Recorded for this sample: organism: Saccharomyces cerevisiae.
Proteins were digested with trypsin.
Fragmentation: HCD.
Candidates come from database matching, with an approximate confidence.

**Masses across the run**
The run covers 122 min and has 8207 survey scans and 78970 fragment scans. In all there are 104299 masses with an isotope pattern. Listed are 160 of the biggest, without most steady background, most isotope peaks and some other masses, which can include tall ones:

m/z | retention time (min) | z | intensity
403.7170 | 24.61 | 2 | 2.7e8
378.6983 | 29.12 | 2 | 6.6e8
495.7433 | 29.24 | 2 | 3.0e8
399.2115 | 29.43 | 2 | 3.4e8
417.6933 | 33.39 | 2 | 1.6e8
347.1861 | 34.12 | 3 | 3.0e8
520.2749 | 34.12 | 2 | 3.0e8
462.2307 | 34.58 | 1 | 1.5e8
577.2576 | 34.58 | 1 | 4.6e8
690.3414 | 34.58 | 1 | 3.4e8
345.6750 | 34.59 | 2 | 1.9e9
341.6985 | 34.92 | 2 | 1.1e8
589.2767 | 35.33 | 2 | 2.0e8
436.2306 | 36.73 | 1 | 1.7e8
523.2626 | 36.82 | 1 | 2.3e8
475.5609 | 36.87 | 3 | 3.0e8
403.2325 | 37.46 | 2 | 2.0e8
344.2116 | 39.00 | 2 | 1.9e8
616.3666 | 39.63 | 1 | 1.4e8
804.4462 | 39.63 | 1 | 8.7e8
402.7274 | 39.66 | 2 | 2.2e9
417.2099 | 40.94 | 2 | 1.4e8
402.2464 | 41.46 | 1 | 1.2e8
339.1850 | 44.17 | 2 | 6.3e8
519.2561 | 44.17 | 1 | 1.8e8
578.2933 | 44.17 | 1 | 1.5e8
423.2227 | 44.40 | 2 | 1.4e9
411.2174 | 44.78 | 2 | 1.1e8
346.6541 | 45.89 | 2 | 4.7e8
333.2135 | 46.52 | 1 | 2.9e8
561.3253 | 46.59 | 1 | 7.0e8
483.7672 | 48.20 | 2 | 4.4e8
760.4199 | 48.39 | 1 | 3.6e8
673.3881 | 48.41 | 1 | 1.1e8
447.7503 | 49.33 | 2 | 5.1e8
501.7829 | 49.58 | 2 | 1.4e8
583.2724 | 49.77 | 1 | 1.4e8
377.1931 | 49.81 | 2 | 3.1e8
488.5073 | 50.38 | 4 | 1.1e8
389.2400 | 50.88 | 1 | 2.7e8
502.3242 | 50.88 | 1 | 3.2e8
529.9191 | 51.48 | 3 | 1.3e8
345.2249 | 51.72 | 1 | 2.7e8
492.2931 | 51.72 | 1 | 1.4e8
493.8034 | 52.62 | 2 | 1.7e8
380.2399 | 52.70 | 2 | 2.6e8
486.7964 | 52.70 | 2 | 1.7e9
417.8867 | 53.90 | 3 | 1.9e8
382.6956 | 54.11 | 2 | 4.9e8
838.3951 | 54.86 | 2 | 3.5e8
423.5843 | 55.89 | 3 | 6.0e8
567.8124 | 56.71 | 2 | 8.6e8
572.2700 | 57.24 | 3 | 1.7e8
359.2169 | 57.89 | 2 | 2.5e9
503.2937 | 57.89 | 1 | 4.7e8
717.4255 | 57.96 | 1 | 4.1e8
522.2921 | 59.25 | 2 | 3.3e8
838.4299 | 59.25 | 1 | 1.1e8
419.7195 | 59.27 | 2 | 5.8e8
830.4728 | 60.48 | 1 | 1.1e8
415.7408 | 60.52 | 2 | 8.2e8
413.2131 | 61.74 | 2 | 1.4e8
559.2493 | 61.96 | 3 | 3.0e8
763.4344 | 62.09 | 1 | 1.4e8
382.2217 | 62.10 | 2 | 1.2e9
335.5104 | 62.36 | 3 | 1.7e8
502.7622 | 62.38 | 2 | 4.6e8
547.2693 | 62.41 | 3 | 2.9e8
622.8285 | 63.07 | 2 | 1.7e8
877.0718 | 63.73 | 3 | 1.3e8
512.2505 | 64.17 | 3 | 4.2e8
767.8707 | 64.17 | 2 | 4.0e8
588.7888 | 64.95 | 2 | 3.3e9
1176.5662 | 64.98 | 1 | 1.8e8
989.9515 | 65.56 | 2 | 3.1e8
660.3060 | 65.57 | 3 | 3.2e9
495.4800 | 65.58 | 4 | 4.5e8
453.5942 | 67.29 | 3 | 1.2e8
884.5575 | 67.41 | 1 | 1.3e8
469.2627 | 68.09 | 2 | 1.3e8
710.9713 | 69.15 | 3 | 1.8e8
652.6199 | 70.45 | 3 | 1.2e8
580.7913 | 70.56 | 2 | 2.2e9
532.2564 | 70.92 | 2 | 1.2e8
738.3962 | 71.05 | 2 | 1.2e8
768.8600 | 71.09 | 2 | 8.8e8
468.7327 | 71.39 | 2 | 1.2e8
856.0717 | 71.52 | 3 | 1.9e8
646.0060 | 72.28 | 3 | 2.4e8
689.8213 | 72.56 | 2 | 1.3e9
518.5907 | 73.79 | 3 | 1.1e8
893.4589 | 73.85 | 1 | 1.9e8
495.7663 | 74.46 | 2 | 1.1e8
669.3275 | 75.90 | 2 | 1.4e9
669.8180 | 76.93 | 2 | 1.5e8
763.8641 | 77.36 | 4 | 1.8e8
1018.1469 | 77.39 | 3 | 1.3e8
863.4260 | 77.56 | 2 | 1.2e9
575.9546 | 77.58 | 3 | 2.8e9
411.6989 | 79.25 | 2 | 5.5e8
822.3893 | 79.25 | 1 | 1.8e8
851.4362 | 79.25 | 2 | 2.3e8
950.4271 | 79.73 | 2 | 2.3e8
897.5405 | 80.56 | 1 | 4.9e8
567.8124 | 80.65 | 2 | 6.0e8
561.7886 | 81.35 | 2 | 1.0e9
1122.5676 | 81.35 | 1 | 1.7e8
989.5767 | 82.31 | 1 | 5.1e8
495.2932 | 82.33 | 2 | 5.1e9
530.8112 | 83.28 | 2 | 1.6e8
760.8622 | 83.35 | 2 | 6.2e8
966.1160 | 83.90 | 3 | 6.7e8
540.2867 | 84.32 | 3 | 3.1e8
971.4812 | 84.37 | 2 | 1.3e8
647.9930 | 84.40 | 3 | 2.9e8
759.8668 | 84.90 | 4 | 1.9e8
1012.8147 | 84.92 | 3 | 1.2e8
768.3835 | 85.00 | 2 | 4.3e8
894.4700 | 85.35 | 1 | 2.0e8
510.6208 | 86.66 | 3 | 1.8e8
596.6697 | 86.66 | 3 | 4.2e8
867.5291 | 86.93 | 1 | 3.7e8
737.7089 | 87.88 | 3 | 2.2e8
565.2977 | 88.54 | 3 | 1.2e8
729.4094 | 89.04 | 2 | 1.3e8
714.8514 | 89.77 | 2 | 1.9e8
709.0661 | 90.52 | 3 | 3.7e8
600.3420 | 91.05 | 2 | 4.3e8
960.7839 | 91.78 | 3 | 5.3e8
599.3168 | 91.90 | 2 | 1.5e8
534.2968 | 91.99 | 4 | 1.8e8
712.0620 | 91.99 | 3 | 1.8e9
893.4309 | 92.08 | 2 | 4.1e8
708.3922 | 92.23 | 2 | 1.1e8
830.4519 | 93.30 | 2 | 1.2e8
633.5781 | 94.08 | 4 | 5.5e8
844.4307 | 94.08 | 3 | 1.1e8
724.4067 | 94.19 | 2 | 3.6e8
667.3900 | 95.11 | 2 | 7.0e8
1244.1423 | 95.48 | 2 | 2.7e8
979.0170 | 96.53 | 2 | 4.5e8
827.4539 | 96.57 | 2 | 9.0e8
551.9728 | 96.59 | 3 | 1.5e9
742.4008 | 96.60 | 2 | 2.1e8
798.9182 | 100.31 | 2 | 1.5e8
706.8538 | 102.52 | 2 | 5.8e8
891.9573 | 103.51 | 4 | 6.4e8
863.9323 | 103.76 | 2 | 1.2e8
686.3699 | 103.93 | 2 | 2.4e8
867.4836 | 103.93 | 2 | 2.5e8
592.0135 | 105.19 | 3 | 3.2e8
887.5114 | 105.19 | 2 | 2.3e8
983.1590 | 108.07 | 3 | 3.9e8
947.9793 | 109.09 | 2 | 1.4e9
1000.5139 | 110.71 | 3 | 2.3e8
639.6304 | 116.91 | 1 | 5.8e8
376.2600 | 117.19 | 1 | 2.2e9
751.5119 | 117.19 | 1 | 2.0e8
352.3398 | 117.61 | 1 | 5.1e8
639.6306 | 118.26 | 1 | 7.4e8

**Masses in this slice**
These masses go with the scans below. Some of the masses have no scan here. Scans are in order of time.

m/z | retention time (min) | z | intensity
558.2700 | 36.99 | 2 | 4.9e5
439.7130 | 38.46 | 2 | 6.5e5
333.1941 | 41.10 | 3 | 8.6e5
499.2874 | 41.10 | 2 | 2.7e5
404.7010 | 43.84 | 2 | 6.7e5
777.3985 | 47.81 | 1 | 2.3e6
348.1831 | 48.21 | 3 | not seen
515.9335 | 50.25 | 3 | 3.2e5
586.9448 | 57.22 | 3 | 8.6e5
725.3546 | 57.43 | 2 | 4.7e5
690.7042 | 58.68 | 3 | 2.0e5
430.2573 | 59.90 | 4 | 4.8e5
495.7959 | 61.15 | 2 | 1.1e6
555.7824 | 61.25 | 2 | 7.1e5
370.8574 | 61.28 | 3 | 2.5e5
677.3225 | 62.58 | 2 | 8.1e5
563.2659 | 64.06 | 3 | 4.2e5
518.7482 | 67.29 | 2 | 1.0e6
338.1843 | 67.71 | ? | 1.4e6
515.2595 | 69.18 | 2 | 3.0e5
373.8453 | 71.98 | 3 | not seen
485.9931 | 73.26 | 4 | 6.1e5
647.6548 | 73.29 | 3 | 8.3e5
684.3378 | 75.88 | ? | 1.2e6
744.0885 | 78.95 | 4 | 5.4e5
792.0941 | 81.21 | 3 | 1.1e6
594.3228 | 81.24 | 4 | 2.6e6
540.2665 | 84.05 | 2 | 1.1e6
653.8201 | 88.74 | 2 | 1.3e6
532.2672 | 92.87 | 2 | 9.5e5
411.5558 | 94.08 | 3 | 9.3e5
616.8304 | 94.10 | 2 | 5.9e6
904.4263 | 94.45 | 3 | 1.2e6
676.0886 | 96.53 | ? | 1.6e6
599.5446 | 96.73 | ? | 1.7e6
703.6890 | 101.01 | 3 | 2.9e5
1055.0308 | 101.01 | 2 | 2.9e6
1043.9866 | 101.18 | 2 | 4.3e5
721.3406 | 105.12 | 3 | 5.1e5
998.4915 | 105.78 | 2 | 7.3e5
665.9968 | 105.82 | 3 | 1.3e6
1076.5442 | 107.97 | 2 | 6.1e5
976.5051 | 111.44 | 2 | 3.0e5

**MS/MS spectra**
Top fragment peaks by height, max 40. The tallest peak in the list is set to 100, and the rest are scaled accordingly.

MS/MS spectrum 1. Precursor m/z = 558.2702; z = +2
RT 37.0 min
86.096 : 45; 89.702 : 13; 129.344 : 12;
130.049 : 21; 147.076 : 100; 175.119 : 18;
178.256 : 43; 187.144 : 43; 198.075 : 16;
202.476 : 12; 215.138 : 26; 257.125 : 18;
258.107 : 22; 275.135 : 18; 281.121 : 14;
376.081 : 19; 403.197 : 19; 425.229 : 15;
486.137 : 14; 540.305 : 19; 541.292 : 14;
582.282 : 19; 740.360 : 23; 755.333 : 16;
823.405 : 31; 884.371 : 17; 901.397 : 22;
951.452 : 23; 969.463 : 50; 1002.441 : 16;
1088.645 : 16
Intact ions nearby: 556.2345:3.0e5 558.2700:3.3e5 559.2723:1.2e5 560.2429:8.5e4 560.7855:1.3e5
Interpretation: ITTEHGTTQQ
Match confidence: 99%
Ions assigned:
147.076,y1
275.135,y2
901.397,y8
1002.441,y9
215.138,b2
582.282,b5
740.360,b7
969.463,b9
130.049,y1-17
257.125,y2-18
258.107,y2-17
884.371,y8-17
823.405,b8-18
951.452,b9-18
187.144,a2
86.096,Imm-L/I

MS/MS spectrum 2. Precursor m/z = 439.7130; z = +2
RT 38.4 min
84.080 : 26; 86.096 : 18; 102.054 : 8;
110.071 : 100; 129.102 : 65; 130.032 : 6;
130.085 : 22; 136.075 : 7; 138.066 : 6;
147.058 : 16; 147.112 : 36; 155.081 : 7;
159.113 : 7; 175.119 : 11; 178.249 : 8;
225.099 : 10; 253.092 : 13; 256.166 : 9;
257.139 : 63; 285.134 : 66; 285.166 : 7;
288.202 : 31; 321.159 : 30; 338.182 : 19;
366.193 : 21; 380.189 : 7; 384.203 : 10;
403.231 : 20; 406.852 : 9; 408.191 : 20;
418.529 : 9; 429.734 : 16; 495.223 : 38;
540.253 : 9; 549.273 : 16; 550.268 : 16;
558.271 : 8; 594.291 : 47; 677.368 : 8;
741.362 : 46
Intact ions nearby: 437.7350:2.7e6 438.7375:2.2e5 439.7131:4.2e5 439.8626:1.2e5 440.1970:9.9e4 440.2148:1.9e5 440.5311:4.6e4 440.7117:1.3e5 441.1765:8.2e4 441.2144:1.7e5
Interpretation: HFVSSC[+71.0371]K
Match confidence: 90%
Ions assigned:
147.112,y1
321.159,y2
408.191,y3
495.223,y4
594.291,y5
741.362,y6
285.134,b2
384.203,b3
558.271,b5
129.102,y1-18
130.085,y1-17
366.193,b3-18
540.253,b5-18
257.139,a2
84.080,Imm-K-17
110.071,Imm-H

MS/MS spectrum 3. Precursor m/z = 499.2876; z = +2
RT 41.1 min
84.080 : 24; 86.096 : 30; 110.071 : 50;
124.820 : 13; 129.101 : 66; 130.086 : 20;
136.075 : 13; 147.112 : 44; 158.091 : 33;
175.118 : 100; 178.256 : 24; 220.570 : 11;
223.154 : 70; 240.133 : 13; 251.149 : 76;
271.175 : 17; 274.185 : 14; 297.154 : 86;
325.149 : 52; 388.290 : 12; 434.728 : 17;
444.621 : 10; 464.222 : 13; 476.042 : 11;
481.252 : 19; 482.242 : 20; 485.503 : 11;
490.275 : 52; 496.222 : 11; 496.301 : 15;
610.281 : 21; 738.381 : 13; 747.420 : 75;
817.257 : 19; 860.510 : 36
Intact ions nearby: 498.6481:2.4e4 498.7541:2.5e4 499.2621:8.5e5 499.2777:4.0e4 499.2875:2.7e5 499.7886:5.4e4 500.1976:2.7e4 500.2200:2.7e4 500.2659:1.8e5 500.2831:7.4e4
Interpretation: HLTEEKLK
Match confidence: 98%
Ions assigned:
147.112,y1
388.290,y3
747.420,y6
860.510,y7
251.149,b2
610.281,b5
738.381,b6
129.101,y1-18
130.086,y1-17
223.154,a2
490.275,precursor-18^2
84.080,Imm-K-17
86.096,Imm-L/I
110.071,Imm-H

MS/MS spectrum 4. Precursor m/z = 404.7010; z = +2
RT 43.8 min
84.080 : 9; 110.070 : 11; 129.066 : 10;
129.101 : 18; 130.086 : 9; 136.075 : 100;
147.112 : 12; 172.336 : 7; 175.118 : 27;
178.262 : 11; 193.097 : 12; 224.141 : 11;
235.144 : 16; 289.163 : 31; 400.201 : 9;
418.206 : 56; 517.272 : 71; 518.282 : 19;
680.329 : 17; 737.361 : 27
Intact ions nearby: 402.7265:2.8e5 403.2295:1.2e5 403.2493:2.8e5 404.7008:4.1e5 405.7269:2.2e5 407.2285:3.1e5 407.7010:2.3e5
Interpretation: AGYVENR
Match confidence: 99%
Ions assigned:
175.118,y1
289.163,y2
418.206,y3
517.272,y4
680.329,y5
737.361,y6
129.066,b2
400.201,y3-18
136.075,Imm-Y

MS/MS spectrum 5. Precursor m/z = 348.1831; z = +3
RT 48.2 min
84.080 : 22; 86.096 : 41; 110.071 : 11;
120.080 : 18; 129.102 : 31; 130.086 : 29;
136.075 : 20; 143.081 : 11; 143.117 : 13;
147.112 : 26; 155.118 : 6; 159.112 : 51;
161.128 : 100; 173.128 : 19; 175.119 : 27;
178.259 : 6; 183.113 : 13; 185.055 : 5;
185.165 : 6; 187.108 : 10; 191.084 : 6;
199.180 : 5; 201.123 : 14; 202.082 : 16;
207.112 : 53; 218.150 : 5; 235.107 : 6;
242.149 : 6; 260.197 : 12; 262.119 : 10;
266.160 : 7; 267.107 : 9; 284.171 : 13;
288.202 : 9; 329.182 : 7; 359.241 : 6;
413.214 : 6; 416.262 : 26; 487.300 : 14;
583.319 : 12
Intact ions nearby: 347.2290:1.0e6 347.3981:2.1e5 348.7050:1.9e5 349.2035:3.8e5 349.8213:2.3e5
Interpretation: LQSMAVEHK
Match confidence: 99%
Ions assigned:
147.112,y1
284.171,y2
413.214,y3
207.112,y3^2
583.319,y5
242.149,b2
329.182,b3
129.102,y1-18
130.086,y1-17
266.160,y2-18
84.080,Imm-K-17
86.096,Imm-L/I
110.071,Imm-H

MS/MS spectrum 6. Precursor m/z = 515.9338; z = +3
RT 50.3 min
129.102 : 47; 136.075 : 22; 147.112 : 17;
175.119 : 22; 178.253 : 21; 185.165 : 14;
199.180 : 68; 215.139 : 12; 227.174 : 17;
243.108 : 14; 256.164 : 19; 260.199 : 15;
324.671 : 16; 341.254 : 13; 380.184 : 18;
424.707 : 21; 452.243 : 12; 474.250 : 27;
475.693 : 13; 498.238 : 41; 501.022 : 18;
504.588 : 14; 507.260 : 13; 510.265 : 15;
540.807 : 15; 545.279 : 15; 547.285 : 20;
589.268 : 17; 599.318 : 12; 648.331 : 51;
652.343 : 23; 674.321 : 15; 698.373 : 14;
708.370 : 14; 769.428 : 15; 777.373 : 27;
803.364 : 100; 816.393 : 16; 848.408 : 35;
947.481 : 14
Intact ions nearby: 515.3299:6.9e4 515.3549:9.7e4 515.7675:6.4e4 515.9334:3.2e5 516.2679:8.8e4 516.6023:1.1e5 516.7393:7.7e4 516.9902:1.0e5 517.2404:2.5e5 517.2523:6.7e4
Interpretation: NQDKLVAETEDRK
Match confidence: 99%
Ions assigned:
147.112,y1
547.285,y4
648.331,y5
324.671,y5^2
777.373,y6
848.408,y7
424.707,y7^2
947.481,y8
474.250,y8^2
652.343,y11^2
243.108,b2
599.318,b5
698.373,b6
769.428,b7
129.102,y1-18
380.184,y6-18^2
510.265,precursor-17^3
341.254,internal KLV

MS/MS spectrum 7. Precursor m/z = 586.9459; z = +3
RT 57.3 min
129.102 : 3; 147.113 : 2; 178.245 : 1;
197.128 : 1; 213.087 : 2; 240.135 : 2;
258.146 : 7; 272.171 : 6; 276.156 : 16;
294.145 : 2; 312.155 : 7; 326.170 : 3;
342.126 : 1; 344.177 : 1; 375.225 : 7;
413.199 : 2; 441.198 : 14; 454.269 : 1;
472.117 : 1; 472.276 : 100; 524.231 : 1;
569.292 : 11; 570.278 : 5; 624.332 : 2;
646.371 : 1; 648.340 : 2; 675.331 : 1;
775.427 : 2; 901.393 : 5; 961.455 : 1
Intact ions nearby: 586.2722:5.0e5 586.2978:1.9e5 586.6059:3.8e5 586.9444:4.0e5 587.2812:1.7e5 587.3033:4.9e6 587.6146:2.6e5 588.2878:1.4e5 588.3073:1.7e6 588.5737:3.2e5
Interpretation: no confident match

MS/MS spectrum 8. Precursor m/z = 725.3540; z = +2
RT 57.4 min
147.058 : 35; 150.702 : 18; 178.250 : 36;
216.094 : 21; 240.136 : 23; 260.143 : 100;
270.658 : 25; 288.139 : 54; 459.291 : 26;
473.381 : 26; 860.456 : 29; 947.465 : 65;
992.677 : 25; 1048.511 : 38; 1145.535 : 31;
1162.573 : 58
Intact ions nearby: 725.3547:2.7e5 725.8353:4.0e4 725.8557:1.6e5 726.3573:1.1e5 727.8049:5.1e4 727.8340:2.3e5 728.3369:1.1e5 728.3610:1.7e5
Interpretation: C[+71.0371]LNTSTNAN[+0.9840]GAIAK
Match confidence: 80%
Competing matches: C[+71.0371]LNTSTN[+0.9840]ANGAIAK (confidence 10%)
The site of the modification is ambiguous.
Ions assigned (first sequence):
459.291,y5
860.456,y9
947.465,y10
1048.511,y11
1162.573,y12
288.139,b2
1145.535,y12-17
147.058,a1
260.143,a2

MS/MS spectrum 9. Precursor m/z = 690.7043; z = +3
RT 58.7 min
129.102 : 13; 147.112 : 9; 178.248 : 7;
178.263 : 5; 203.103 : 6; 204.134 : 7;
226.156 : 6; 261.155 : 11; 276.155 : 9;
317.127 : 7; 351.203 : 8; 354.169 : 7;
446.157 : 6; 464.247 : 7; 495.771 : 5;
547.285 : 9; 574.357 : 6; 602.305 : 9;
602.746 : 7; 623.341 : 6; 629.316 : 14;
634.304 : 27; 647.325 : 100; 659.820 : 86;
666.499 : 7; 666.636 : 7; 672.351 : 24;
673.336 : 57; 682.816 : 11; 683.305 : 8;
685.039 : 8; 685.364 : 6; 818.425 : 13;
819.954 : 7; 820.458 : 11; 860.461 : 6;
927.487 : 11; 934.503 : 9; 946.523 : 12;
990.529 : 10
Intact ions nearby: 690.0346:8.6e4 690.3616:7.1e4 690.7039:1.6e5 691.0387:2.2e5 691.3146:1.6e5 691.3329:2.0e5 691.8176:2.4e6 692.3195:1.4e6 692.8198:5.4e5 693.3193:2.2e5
Interpretation: TTTQHASKPKPNSELVFGK
Match confidence: 90%
Ions assigned:
147.112,y1
204.134,y2
351.203,y3
990.529,y9
495.771,y9^2
819.954,y15^2
934.503,y17^2
623.341,y17^3
203.103,b2
860.461,b16^2
129.102,y1-18
276.155,a3
685.039,precursor-17^3
820.458,y15^2 iso1

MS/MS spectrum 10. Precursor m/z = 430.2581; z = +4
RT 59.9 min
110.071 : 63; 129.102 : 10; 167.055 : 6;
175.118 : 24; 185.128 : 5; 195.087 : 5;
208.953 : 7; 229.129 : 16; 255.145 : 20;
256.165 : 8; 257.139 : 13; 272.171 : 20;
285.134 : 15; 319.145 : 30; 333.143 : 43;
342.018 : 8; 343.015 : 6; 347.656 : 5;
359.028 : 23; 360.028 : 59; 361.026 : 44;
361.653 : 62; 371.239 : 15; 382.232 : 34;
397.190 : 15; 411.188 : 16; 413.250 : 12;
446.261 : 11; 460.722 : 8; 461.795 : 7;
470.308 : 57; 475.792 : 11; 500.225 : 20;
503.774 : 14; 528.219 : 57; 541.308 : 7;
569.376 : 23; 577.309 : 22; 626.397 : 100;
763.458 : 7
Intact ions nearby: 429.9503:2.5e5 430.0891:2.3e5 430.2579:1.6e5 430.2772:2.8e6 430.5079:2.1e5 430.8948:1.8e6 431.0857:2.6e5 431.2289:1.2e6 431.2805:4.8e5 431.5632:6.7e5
Interpretation: none found

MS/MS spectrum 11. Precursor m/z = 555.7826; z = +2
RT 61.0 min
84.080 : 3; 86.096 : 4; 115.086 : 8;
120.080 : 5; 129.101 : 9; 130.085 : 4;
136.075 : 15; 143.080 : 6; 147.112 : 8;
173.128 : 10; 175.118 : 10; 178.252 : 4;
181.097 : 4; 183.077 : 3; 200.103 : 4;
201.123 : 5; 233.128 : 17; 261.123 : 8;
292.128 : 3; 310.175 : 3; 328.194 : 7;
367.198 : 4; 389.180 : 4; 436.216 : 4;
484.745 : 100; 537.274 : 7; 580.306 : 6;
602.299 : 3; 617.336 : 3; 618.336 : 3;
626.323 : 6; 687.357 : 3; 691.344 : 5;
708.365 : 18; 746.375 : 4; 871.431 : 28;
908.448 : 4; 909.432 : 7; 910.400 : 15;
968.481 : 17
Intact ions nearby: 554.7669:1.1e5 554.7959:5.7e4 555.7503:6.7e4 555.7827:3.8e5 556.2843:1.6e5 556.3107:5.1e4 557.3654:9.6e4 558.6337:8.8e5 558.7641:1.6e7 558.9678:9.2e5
Interpretation: AAPYQNVGYK
Match confidence: 99%
Ions assigned:
147.112,y1
310.175,y2
367.198,y3
580.306,y5
708.365,y6
871.431,y7
436.216,y7^2
968.481,y8
484.745,y8^2
143.080,b2
129.101,y1-18
130.085,y1-17
691.344,y6-17
115.086,a2
233.128,internal PY-28
261.123,internal PY
292.128,internal YQ
389.180,internal PYQ
84.080,Imm-K-17
136.075,Imm-Y

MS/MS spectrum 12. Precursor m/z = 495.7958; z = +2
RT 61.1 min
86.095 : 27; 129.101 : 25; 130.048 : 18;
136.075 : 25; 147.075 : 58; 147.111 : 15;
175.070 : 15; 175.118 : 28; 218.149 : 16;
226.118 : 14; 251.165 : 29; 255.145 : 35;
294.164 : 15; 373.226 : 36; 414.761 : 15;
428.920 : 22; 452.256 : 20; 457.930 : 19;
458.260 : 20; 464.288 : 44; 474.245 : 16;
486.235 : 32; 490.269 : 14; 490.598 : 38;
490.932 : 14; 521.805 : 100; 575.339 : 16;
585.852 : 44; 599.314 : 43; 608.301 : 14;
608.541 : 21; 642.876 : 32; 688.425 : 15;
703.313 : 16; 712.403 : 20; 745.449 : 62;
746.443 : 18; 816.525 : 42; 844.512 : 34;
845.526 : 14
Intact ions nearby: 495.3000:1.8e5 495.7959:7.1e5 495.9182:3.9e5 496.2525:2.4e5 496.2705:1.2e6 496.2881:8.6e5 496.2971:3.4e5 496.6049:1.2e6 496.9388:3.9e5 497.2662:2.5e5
Interpretation: HRPIALGVQ
Match confidence: 98%
Ions assigned:
147.075,y1
294.164,b2
575.339,b5
688.425,b6
745.449,b7
373.226,b7^2
844.512,b8
130.048,y1-17
86.095,Imm-L/I

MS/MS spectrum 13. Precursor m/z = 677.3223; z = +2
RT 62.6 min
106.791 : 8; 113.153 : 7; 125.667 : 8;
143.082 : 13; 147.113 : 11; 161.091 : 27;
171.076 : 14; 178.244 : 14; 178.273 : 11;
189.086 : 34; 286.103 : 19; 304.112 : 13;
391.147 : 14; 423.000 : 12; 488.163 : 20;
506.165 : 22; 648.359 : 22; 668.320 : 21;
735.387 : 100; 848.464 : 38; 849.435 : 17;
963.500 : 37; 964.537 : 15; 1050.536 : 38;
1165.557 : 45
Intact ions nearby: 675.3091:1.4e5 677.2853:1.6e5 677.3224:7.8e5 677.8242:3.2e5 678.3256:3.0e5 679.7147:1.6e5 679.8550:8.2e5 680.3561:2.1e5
Interpretation: STDSDISSTALEK
Match confidence: 99%
Ions assigned:
147.113,y1
648.359,y6
735.387,y7
848.464,y8
963.500,y9
1050.536,y10
1165.557,y11
189.086,b2
304.112,b3
391.147,b4
506.165,b5
171.076,b2-18
286.103,b3-18
488.163,b5-18
161.091,a2
668.320,precursor-18^2

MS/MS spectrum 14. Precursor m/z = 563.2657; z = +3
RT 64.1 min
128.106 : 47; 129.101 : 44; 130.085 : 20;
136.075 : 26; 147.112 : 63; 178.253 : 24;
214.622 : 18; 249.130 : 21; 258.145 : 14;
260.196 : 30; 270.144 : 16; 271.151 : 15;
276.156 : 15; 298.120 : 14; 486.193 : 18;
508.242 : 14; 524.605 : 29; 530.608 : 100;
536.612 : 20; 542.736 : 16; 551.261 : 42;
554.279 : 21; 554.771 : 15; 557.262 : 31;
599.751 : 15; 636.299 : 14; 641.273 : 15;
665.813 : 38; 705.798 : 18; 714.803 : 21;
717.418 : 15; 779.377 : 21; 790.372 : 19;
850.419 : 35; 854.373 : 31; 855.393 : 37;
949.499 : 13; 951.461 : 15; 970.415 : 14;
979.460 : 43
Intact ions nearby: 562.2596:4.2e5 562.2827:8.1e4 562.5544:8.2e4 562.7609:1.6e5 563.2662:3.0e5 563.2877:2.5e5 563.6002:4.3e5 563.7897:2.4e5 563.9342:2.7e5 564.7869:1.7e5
Interpretation: RRDS(ph)GSTMINTELK
Match confidence: 95%
Ions assigned:
147.112,y1
260.196,y2
717.418,y6
949.499,y8
214.622,b3^2
298.120,b4^2
486.193,b8^2
542.736,b9^2
599.751,b10^2
714.803,b12^2
129.101,y1-18
130.085,y1-17
249.130,b4-98^2
554.279,b5-98
641.273,b11-18^2
665.813,b12-98^2
705.798,b12-18^2
530.608,precursor-98^3
557.262,precursor-18^3

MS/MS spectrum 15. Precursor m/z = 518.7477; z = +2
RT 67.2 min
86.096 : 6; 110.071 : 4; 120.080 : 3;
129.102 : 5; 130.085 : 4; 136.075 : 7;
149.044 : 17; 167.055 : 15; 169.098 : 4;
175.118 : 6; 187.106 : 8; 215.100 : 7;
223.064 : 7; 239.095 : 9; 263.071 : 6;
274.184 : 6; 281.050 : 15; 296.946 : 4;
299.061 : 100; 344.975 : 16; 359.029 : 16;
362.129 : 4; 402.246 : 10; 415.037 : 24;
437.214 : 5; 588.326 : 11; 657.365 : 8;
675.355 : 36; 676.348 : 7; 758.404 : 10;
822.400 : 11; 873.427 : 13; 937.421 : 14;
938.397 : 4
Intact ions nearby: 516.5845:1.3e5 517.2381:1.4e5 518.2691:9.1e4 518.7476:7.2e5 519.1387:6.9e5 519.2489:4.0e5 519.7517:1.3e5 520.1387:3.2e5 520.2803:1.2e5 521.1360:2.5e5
Interpretation: VDM(ox)SWQVR
Match confidence: 99%
Ions assigned:
175.118,y1
274.184,y2
402.246,y3
588.326,y4
675.355,y5
822.400,y6
937.421,y7
215.100,b2
187.106,a2

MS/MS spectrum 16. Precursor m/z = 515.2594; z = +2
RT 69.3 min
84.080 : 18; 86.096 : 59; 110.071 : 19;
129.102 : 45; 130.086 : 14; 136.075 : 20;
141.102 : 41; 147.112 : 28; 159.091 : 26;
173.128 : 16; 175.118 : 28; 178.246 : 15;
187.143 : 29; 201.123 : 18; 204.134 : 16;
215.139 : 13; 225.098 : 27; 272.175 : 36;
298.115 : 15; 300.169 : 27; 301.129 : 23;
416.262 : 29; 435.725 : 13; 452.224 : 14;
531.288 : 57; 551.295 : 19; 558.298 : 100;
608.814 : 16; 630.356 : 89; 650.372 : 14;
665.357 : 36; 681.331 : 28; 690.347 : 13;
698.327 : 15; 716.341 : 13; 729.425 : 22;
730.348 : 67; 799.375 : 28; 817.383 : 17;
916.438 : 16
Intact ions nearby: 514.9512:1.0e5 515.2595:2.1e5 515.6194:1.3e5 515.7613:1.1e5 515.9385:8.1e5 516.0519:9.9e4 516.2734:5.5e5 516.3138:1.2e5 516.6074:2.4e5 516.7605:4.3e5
Interpretation: LWGDPSAQR
Match confidence: 95%
Ions assigned:
175.118,y1
558.298,y5
730.348,y7
916.438,y8
300.169,b2
272.175,a2
86.096,Imm-L/I
159.091,Imm-W
Apparently also in the isolation window: YHTVGSATVVDLQR [z=3] - b2 301.129, y3 416.262, y4 531.288, y5 630.356, y6 729.425, b8 817.383

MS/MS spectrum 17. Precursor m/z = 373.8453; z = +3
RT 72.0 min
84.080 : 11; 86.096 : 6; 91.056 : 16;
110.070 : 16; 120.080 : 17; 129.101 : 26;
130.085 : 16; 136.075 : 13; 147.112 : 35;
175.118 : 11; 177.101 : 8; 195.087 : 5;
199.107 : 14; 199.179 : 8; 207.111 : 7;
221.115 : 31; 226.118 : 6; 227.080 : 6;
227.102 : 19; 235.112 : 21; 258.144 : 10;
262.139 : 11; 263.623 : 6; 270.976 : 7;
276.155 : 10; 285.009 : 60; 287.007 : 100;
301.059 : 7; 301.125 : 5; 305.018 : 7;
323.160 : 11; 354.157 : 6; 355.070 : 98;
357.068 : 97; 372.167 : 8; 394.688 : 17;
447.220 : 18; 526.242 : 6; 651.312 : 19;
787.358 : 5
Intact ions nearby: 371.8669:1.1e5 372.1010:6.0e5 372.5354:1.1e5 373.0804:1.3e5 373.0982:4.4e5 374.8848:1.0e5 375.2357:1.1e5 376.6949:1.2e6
Interpretation: PAYHGFGGADK
Match confidence: 99%
Ions assigned:
147.112,y1
262.139,y2
447.220,y5
651.312,y7
394.688,y8^2
235.112,b4^2
526.242,b5
263.623,b5^2
787.358,b8
129.101,y1-18
130.085,y1-17
372.167,internal AYH
84.080,Imm-K-17
110.070,Imm-H
120.080,Imm-F
136.075,Imm-Y

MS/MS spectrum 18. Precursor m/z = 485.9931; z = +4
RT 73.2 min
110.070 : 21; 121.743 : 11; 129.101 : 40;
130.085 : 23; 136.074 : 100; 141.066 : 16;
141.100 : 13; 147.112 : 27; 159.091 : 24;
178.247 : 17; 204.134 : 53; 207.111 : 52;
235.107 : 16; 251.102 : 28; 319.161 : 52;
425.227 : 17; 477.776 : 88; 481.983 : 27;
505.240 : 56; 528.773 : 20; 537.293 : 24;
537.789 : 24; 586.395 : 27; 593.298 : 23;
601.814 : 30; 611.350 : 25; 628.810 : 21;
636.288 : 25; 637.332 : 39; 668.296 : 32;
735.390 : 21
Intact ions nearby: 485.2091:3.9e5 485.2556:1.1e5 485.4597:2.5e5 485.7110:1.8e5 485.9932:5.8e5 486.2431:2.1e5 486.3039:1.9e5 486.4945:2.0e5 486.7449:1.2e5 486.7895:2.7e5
Interpretation: KIDSIIHEHEAYWN(deam)GK
Match confidence: 99%
Ions assigned:
147.112,y1
204.134,y2
319.161,y3
505.240,y4
668.296,y5
636.288,y10^2
537.293,b9^2
601.814,b10^2
637.332,b11^2
425.227,b11^3
129.101,y1-18
130.085,y1-17
528.773,b9-17^2
593.298,b10-17^2
628.810,b11-17^2
207.111,internal AY-28
235.107,internal AY
110.070,Imm-H
136.074,Imm-Y
159.091,Imm-W

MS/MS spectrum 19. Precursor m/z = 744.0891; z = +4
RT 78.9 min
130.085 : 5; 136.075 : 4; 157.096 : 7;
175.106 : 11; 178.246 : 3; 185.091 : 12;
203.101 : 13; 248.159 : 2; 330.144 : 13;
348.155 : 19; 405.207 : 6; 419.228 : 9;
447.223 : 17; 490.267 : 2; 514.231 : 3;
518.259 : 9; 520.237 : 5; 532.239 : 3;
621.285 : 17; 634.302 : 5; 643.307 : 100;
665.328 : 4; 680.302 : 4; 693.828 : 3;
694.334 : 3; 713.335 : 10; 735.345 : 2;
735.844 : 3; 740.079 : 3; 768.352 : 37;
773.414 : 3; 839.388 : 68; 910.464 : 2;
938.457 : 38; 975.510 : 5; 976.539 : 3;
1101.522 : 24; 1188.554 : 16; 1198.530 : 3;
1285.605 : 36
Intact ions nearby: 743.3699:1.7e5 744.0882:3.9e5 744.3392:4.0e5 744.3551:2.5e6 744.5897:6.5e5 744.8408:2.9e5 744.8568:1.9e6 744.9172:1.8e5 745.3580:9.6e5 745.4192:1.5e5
Interpretation: C[+71.0371]KEYTDC[+71.0371]QHFEFLNYHNNPSLTK
Match confidence: 60%
Ions assigned:
248.159,y2
773.414,y7
910.464,y8
130.085,y1-17
447.223,y8-17^2
136.075,Imm-Y

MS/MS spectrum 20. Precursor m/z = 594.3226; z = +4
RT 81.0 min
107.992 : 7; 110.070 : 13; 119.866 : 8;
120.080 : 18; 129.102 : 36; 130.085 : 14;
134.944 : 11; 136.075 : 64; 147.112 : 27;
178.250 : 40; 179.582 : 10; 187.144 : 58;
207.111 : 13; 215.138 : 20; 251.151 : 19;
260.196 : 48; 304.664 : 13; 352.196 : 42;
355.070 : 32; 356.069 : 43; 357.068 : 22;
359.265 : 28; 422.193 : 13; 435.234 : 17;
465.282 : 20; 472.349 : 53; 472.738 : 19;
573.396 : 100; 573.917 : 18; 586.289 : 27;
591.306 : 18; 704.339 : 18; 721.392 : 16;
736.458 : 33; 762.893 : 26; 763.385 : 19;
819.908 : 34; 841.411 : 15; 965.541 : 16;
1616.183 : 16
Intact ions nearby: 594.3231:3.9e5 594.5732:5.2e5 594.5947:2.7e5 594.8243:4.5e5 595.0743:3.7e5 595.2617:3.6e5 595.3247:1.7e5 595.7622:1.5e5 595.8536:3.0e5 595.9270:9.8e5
Interpretation: TIHLTKPTKEEMDNYTLVLK
Match confidence: 99%
Ions assigned:
147.112,y1
260.196,y2
359.265,y3
472.349,y4
573.396,y5
736.458,y6
215.138,b2
352.196,b3
465.282,b4
762.893,b13^2
819.908,b14^2
129.102,y1-18
130.085,y1-17
187.144,a2
251.151,internal IH
110.070,Imm-H
136.075,Imm-Y

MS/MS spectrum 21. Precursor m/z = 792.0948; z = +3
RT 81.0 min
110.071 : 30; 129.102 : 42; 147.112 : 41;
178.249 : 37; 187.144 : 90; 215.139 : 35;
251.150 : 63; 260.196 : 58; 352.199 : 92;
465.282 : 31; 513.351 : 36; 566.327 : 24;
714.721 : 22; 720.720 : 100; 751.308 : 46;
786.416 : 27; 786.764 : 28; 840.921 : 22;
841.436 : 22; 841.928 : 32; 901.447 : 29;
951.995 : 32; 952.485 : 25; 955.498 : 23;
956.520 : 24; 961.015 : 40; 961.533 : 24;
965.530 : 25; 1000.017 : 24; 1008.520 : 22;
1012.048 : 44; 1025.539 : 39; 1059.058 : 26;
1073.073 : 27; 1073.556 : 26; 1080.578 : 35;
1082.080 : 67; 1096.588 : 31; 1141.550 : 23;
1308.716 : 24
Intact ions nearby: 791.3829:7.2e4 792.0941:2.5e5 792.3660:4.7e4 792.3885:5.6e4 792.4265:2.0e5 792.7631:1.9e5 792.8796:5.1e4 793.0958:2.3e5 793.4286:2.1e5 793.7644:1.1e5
Same neutral mass as scan 20, in a different charge state and at about the same time. The peaks in common include scan 20's b2, b3, b4, y1 and y2.
Interpretation: TIHLTKPTKEEMDNYTLVLK
Match confidence: 99%
Ions assigned:
147.112,y1
260.196,y2
965.530,y8
1096.588,y9
840.921,y14^2
955.498,y16^2
1012.048,y17^2
1080.578,y18^2
720.720,y18^3
215.139,b2
352.199,b3
465.282,b4
566.327,b5
901.447,b15^2
1008.520,b17^2
129.102,y1-18
187.144,a2
786.416,precursor-17^3
251.150,internal IH
110.071,Imm-H

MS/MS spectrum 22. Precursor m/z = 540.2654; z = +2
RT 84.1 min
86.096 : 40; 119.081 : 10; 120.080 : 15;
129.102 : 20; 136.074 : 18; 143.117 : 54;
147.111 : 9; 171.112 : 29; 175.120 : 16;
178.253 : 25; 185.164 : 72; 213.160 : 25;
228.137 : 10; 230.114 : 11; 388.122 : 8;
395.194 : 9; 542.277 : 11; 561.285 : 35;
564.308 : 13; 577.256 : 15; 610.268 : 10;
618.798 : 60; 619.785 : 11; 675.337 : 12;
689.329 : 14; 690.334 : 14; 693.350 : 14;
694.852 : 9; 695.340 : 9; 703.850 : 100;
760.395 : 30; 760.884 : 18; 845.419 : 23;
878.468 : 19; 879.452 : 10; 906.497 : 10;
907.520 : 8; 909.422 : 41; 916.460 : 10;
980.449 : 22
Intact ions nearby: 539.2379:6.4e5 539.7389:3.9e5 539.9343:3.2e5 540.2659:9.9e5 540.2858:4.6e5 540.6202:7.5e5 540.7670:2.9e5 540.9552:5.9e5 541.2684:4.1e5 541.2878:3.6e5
Interpretation: VAGYFFM(ox)TK
Match confidence: 99%
Ions assigned:
147.111,y1
395.194,y3
689.329,y5
909.422,y7
980.449,y8
171.112,b2
228.137,b3
129.102,y1-18
845.419,y7-64
143.117,a2
120.080,Imm-F
136.074,Imm-Y

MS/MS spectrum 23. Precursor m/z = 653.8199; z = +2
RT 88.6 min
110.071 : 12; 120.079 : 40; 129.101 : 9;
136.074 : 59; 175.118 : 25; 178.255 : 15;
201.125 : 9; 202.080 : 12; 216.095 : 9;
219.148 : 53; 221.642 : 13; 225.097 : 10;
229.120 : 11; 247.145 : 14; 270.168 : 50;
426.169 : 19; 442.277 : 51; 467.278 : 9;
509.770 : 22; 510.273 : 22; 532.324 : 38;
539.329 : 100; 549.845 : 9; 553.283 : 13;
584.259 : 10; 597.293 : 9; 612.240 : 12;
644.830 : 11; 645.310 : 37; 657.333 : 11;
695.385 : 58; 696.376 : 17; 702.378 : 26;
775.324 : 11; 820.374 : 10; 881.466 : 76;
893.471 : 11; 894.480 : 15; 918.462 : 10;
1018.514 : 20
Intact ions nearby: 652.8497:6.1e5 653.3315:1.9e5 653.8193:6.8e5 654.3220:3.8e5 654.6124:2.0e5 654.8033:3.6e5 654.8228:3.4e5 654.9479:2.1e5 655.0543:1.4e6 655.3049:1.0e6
Interpretation: NSSHWYPFLR
Match confidence: 99%
Ions assigned:
175.118,y1
532.324,y4
695.385,y5
881.466,y6
1018.514,y7
509.770,y7^2
553.283,y8^2
202.080,b2
426.169,b4
775.324,b6
645.310,precursor-17^2
225.097,internal SH
584.259,internal HWYP
110.071,Imm-H
120.079,Imm-F
136.074,Imm-Y
510.273,y7^2 iso1

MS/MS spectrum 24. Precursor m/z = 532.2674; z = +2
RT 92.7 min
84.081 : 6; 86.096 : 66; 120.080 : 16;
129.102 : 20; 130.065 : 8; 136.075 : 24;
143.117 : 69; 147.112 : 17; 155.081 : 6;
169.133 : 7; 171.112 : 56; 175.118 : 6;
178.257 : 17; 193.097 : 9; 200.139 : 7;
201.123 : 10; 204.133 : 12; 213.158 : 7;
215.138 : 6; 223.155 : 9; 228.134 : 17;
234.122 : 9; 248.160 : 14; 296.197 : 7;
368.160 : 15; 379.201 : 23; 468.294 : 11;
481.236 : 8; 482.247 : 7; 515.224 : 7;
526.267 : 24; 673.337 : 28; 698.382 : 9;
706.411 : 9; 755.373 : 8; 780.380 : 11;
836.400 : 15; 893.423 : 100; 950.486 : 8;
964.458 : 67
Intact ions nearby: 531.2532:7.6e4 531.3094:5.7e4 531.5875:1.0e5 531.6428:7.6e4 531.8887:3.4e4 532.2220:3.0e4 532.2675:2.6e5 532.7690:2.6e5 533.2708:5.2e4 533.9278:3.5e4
Relative to scan 22, the neutral mass is about 16.00 Da lighter. The peaks in common include scan 22's b2, b3 and y1. Shifted by that mass: that scan's y3 to 379.201, y5 to 673.337, y7 to 893.423, y8 to 964.458.
Interpretation: VAGYFFMTK
Match confidence: 99%
Ions assigned:
147.112,y1
248.160,y2
379.201,y3
526.267,y4
673.337,y5
836.400,y6
893.423,y7
964.458,y8
171.112,b2
228.134,b3
129.102,y1-18
143.117,a2
200.139,a3
368.160,internal GYF
515.224,internal GYFF
84.081,Imm-K-17
120.080,Imm-F
136.075,Imm-Y

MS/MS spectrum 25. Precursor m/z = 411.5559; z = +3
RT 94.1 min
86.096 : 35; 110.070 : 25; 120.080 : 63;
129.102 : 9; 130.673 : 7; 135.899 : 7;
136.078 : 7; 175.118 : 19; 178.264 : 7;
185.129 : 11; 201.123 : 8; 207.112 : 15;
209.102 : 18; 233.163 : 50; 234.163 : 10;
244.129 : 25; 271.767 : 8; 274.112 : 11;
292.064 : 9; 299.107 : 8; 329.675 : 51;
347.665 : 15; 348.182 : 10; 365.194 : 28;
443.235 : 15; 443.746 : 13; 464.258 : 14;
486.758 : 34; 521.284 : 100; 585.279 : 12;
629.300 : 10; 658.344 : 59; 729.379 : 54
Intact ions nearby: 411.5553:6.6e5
Interpretation: LFSGVAHGFAAR
Match confidence: 99%
Ions assigned:
175.118,y1
464.258,y4
521.284,y5
658.344,y6
329.675,y6^2
729.379,y7
365.194,y7^2
443.235,y9^2
486.758,y10^2
233.163,a2
209.102,internal AH
244.129,internal SGV
86.096,Imm-L/I
110.070,Imm-H
120.080,Imm-F

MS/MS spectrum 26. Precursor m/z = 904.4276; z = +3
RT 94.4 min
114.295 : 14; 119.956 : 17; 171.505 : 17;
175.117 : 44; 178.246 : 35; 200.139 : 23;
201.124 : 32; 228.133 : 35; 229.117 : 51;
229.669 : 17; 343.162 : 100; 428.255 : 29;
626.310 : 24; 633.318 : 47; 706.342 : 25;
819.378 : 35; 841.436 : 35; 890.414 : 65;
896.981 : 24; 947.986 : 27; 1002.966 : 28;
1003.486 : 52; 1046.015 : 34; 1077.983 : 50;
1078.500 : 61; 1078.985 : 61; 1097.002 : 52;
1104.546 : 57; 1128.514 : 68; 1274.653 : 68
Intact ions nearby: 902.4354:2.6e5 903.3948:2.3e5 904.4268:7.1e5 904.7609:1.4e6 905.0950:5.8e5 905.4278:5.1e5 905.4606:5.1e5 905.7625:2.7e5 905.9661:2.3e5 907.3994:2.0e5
Interpretation: LDNLTSC[+71.0371]FTSM[+15.9949]HGLTLAADTEIDR
Match confidence: 90%
Ions assigned:
175.117,y1
633.318,y5
819.378,y7
890.414,y8
1003.486,y9
1104.546,y10
1274.653,y12
1077.983,y19^2
1128.514,y20^2
229.117,b2
343.162,b3
626.310,b6-18
201.124,a2
200.139,internal NL-28
228.133,internal NL

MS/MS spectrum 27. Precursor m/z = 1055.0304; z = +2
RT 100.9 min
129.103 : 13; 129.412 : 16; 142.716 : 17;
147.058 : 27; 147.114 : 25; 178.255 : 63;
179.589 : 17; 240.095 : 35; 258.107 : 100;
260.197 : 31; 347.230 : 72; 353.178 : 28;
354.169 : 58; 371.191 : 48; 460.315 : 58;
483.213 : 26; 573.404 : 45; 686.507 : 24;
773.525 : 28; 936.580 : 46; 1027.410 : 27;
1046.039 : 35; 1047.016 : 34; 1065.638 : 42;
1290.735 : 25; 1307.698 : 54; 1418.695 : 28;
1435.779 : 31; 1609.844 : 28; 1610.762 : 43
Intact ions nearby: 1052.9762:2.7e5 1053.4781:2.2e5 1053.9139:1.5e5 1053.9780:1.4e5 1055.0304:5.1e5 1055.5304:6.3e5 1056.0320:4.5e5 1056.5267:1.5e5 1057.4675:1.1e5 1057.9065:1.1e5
Interpretation: QEIEC[+71.0371]QNQEYSLLLSIK
Match confidence: 90%
Ions assigned:
147.114,y1
260.197,y2
347.230,y3
460.315,y4
573.404,y5
773.525,y7
936.580,y8
1065.638,y9
1307.698,y11
1435.779,y12
1609.844,y13
258.107,b2
371.191,b3
129.103,y1-18
240.095,b2-18
353.178,b3-18
354.169,b3-17
483.213,b4-17
1027.410,b8-17
1046.039,precursor-18^2

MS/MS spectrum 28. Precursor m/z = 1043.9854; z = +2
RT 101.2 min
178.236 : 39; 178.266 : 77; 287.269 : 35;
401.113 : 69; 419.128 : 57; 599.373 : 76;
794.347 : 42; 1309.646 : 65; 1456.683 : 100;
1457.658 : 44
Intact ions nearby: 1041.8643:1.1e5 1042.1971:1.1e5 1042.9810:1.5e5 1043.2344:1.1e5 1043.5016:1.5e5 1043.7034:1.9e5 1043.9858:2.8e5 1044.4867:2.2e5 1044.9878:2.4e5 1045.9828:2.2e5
Interpretation: EC[+71.0371]DIVFSGLDADYAGAIEK
Match confidence: 60%
Ions assigned:
1309.646,y13
1456.683,y14
419.128,b3
401.113,b3-18

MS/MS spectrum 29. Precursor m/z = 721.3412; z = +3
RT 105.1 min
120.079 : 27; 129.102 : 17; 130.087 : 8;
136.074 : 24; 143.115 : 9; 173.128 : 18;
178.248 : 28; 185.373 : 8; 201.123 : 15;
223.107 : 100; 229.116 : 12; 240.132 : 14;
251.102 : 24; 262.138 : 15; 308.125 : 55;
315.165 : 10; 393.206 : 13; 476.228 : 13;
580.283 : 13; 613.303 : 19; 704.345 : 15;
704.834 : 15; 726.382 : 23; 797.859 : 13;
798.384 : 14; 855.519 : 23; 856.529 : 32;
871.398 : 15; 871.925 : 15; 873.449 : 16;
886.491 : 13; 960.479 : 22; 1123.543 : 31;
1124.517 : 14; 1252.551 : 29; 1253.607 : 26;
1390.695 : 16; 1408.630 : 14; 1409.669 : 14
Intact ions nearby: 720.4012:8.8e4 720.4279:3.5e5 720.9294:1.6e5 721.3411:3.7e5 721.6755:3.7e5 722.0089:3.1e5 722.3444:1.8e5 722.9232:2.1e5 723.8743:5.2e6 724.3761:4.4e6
Interpretation: SYGIFGEGVEYSFLHVDDK
Match confidence: 99%
Ions assigned:
262.138,y2
476.228,y4
613.303,y5
726.382,y6
873.449,y7
960.479,y8
1123.543,y9
704.834,y12^2
797.859,y14^2
871.398,y15^2
251.102,b2
308.125,b3
129.102,y1-18
130.087,y1-17
223.107,a2
120.079,Imm-F
136.074,Imm-Y

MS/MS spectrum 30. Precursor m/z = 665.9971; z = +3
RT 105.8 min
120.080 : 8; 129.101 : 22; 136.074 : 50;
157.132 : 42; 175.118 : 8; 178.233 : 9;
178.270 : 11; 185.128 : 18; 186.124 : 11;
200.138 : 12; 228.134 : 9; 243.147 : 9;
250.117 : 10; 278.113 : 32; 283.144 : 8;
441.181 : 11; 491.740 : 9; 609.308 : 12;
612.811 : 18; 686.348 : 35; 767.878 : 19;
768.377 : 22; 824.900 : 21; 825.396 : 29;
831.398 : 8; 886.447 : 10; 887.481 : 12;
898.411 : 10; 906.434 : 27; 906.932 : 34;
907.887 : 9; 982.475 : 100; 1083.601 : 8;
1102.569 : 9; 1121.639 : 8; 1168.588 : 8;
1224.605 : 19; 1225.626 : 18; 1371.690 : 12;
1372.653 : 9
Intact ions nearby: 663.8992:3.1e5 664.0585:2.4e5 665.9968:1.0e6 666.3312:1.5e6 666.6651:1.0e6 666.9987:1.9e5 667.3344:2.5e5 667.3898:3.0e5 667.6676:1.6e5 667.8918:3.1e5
Interpretation: ALYNYFGGKPFETWFR
Match confidence: 99%
Ions assigned:
175.118,y1
609.308,y4
982.475,y7
491.740,y7^2
1224.605,y10
612.811,y10^2
1371.690,y11
686.348,y11^2
767.878,y12^2
824.900,y13^2
906.434,y14^2
185.128,b2
157.132,a2
186.124,internal GK
243.147,internal GGK
250.117,internal YN-28
278.113,internal YN
120.080,Imm-F
136.074,Imm-Y
768.377,y12^2 iso1
825.396,y13^2 iso1
906.932,y14^2 iso1

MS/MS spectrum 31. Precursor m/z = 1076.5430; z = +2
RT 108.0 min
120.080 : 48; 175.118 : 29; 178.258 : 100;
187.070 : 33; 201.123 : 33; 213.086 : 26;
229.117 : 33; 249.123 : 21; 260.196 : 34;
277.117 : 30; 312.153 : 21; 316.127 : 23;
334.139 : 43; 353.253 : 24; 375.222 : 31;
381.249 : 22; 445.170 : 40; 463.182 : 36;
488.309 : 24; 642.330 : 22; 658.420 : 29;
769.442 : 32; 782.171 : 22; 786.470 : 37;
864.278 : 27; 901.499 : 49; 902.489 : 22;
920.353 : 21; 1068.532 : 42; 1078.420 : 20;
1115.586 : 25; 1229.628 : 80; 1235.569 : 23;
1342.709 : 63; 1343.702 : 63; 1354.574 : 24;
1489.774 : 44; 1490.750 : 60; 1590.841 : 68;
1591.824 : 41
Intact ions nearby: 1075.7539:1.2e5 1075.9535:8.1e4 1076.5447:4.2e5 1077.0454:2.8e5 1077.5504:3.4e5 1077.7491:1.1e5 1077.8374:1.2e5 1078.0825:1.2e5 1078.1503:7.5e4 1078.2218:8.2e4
Interpretation: EGFEVTFLNVDDQGLIDLK
Match confidence: 99%
Ions assigned:
260.196,y2
375.222,y3
488.309,y4
658.420,y6
786.470,y7
901.499,y8
1115.586,y10
1229.628,y11
1342.709,y12
1489.774,y13
1590.841,y14
187.070,b2
334.139,b3
463.182,b4
769.442,y7-17
316.127,b3-18
445.170,b4-18
201.123,internal VT
229.117,internal EV
249.123,internal TF
277.117,internal FE
120.080,Imm-F
1343.702,y12 iso1

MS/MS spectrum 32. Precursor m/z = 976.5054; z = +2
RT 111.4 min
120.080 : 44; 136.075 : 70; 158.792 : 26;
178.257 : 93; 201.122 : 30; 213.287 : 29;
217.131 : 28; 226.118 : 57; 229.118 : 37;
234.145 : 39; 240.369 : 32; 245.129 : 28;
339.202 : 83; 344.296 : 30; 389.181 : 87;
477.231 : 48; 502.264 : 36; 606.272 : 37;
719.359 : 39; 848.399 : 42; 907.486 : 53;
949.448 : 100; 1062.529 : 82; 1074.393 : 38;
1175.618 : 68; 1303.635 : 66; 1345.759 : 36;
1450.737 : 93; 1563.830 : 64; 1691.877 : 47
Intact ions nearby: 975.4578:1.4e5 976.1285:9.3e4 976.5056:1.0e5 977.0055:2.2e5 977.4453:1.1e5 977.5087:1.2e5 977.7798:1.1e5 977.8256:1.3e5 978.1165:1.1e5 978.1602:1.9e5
Interpretation: YPQLFQLLTELENESK
Match confidence: 99%
Ions assigned:
234.145,y2
477.231,y4
606.272,y5
719.359,y6
848.399,y7
949.448,y8
1062.529,y9
1175.618,y10
1450.737,y12
1563.830,y13
1691.877,y14
389.181,b3
502.264,b4
226.118,internal PQ
339.202,internal PQL
120.080,Imm-F
136.075,Imm-Y

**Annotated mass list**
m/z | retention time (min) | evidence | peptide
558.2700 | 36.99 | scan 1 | ITTEHGTTQQ
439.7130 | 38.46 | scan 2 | HFVSSC[+71.0371]K
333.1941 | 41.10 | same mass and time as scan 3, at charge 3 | HLTEEKLK
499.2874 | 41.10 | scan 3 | HLTEEKLK
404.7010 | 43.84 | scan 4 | AGYVENR
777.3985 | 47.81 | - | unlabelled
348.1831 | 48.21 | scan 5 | LQSMAVEHK
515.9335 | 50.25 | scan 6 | NQDKLVAETEDRK
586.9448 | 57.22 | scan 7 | unlabelled
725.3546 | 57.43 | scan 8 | C[+71.0371]LNTSTNAN[+0.9840]GAIAK (site uncertain)
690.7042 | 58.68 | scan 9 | TTTQHASKPKPNSELVFGK
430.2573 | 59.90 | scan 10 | unlabelled
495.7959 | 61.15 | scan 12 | HRPIALGVQ
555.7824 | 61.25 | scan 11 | AAPYQNVGYK
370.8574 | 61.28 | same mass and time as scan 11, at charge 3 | AAPYQNVGYK
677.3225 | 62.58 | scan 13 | STDSDISSTALEK
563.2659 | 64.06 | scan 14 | RRDS(ph)GSTMINTELK
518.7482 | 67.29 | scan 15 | VDM(ox)SWQVR
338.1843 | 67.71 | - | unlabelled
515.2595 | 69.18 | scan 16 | LWGDPSAQR
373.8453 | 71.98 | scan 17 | PAYHGFGGADK
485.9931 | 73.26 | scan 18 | KIDSIIHEHEAYWN(deam)GK
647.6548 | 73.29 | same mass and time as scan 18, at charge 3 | KIDSIIHEHEAYWN(deam)GK
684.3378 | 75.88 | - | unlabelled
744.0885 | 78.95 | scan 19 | C[+71.0371]KEYTDC[+71.0371]QHFEFLNYHNNPSLTK (uncertain)
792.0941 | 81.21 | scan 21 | TIHLTKPTKEEMDNYTLVLK
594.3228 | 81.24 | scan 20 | TIHLTKPTKEEMDNYTLVLK
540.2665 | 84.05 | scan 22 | VAGYFFM(ox)TK
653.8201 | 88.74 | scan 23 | NSSHWYPFLR
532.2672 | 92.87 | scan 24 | VAGYFFMTK
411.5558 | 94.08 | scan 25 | LFSGVAHGFAAR
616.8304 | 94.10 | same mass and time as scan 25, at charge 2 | LFSGVAHGFAAR
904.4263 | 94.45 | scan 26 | LDNLTSC[+71.0371]FTSM[+15.9949]HGLTLAADTEIDR
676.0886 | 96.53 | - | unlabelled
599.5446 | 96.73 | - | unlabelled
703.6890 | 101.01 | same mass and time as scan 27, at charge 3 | QEIEC[+71.0371]QNQEYSLLLSIK
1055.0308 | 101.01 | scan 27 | QEIEC[+71.0371]QNQEYSLLLSIK
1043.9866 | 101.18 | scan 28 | EC[+71.0371]DIVFSGLDADYAGAIEK (uncertain)
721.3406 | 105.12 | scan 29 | SYGIFGEGVEYSFLHVDDK
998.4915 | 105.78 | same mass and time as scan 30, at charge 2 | ALYNYFGGKPFETWFR
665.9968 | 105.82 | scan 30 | ALYNYFGGKPFETWFR
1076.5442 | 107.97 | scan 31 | EGFEVTFLNVDDQGLIDLK
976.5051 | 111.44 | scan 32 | YPQLFQLLTELENESK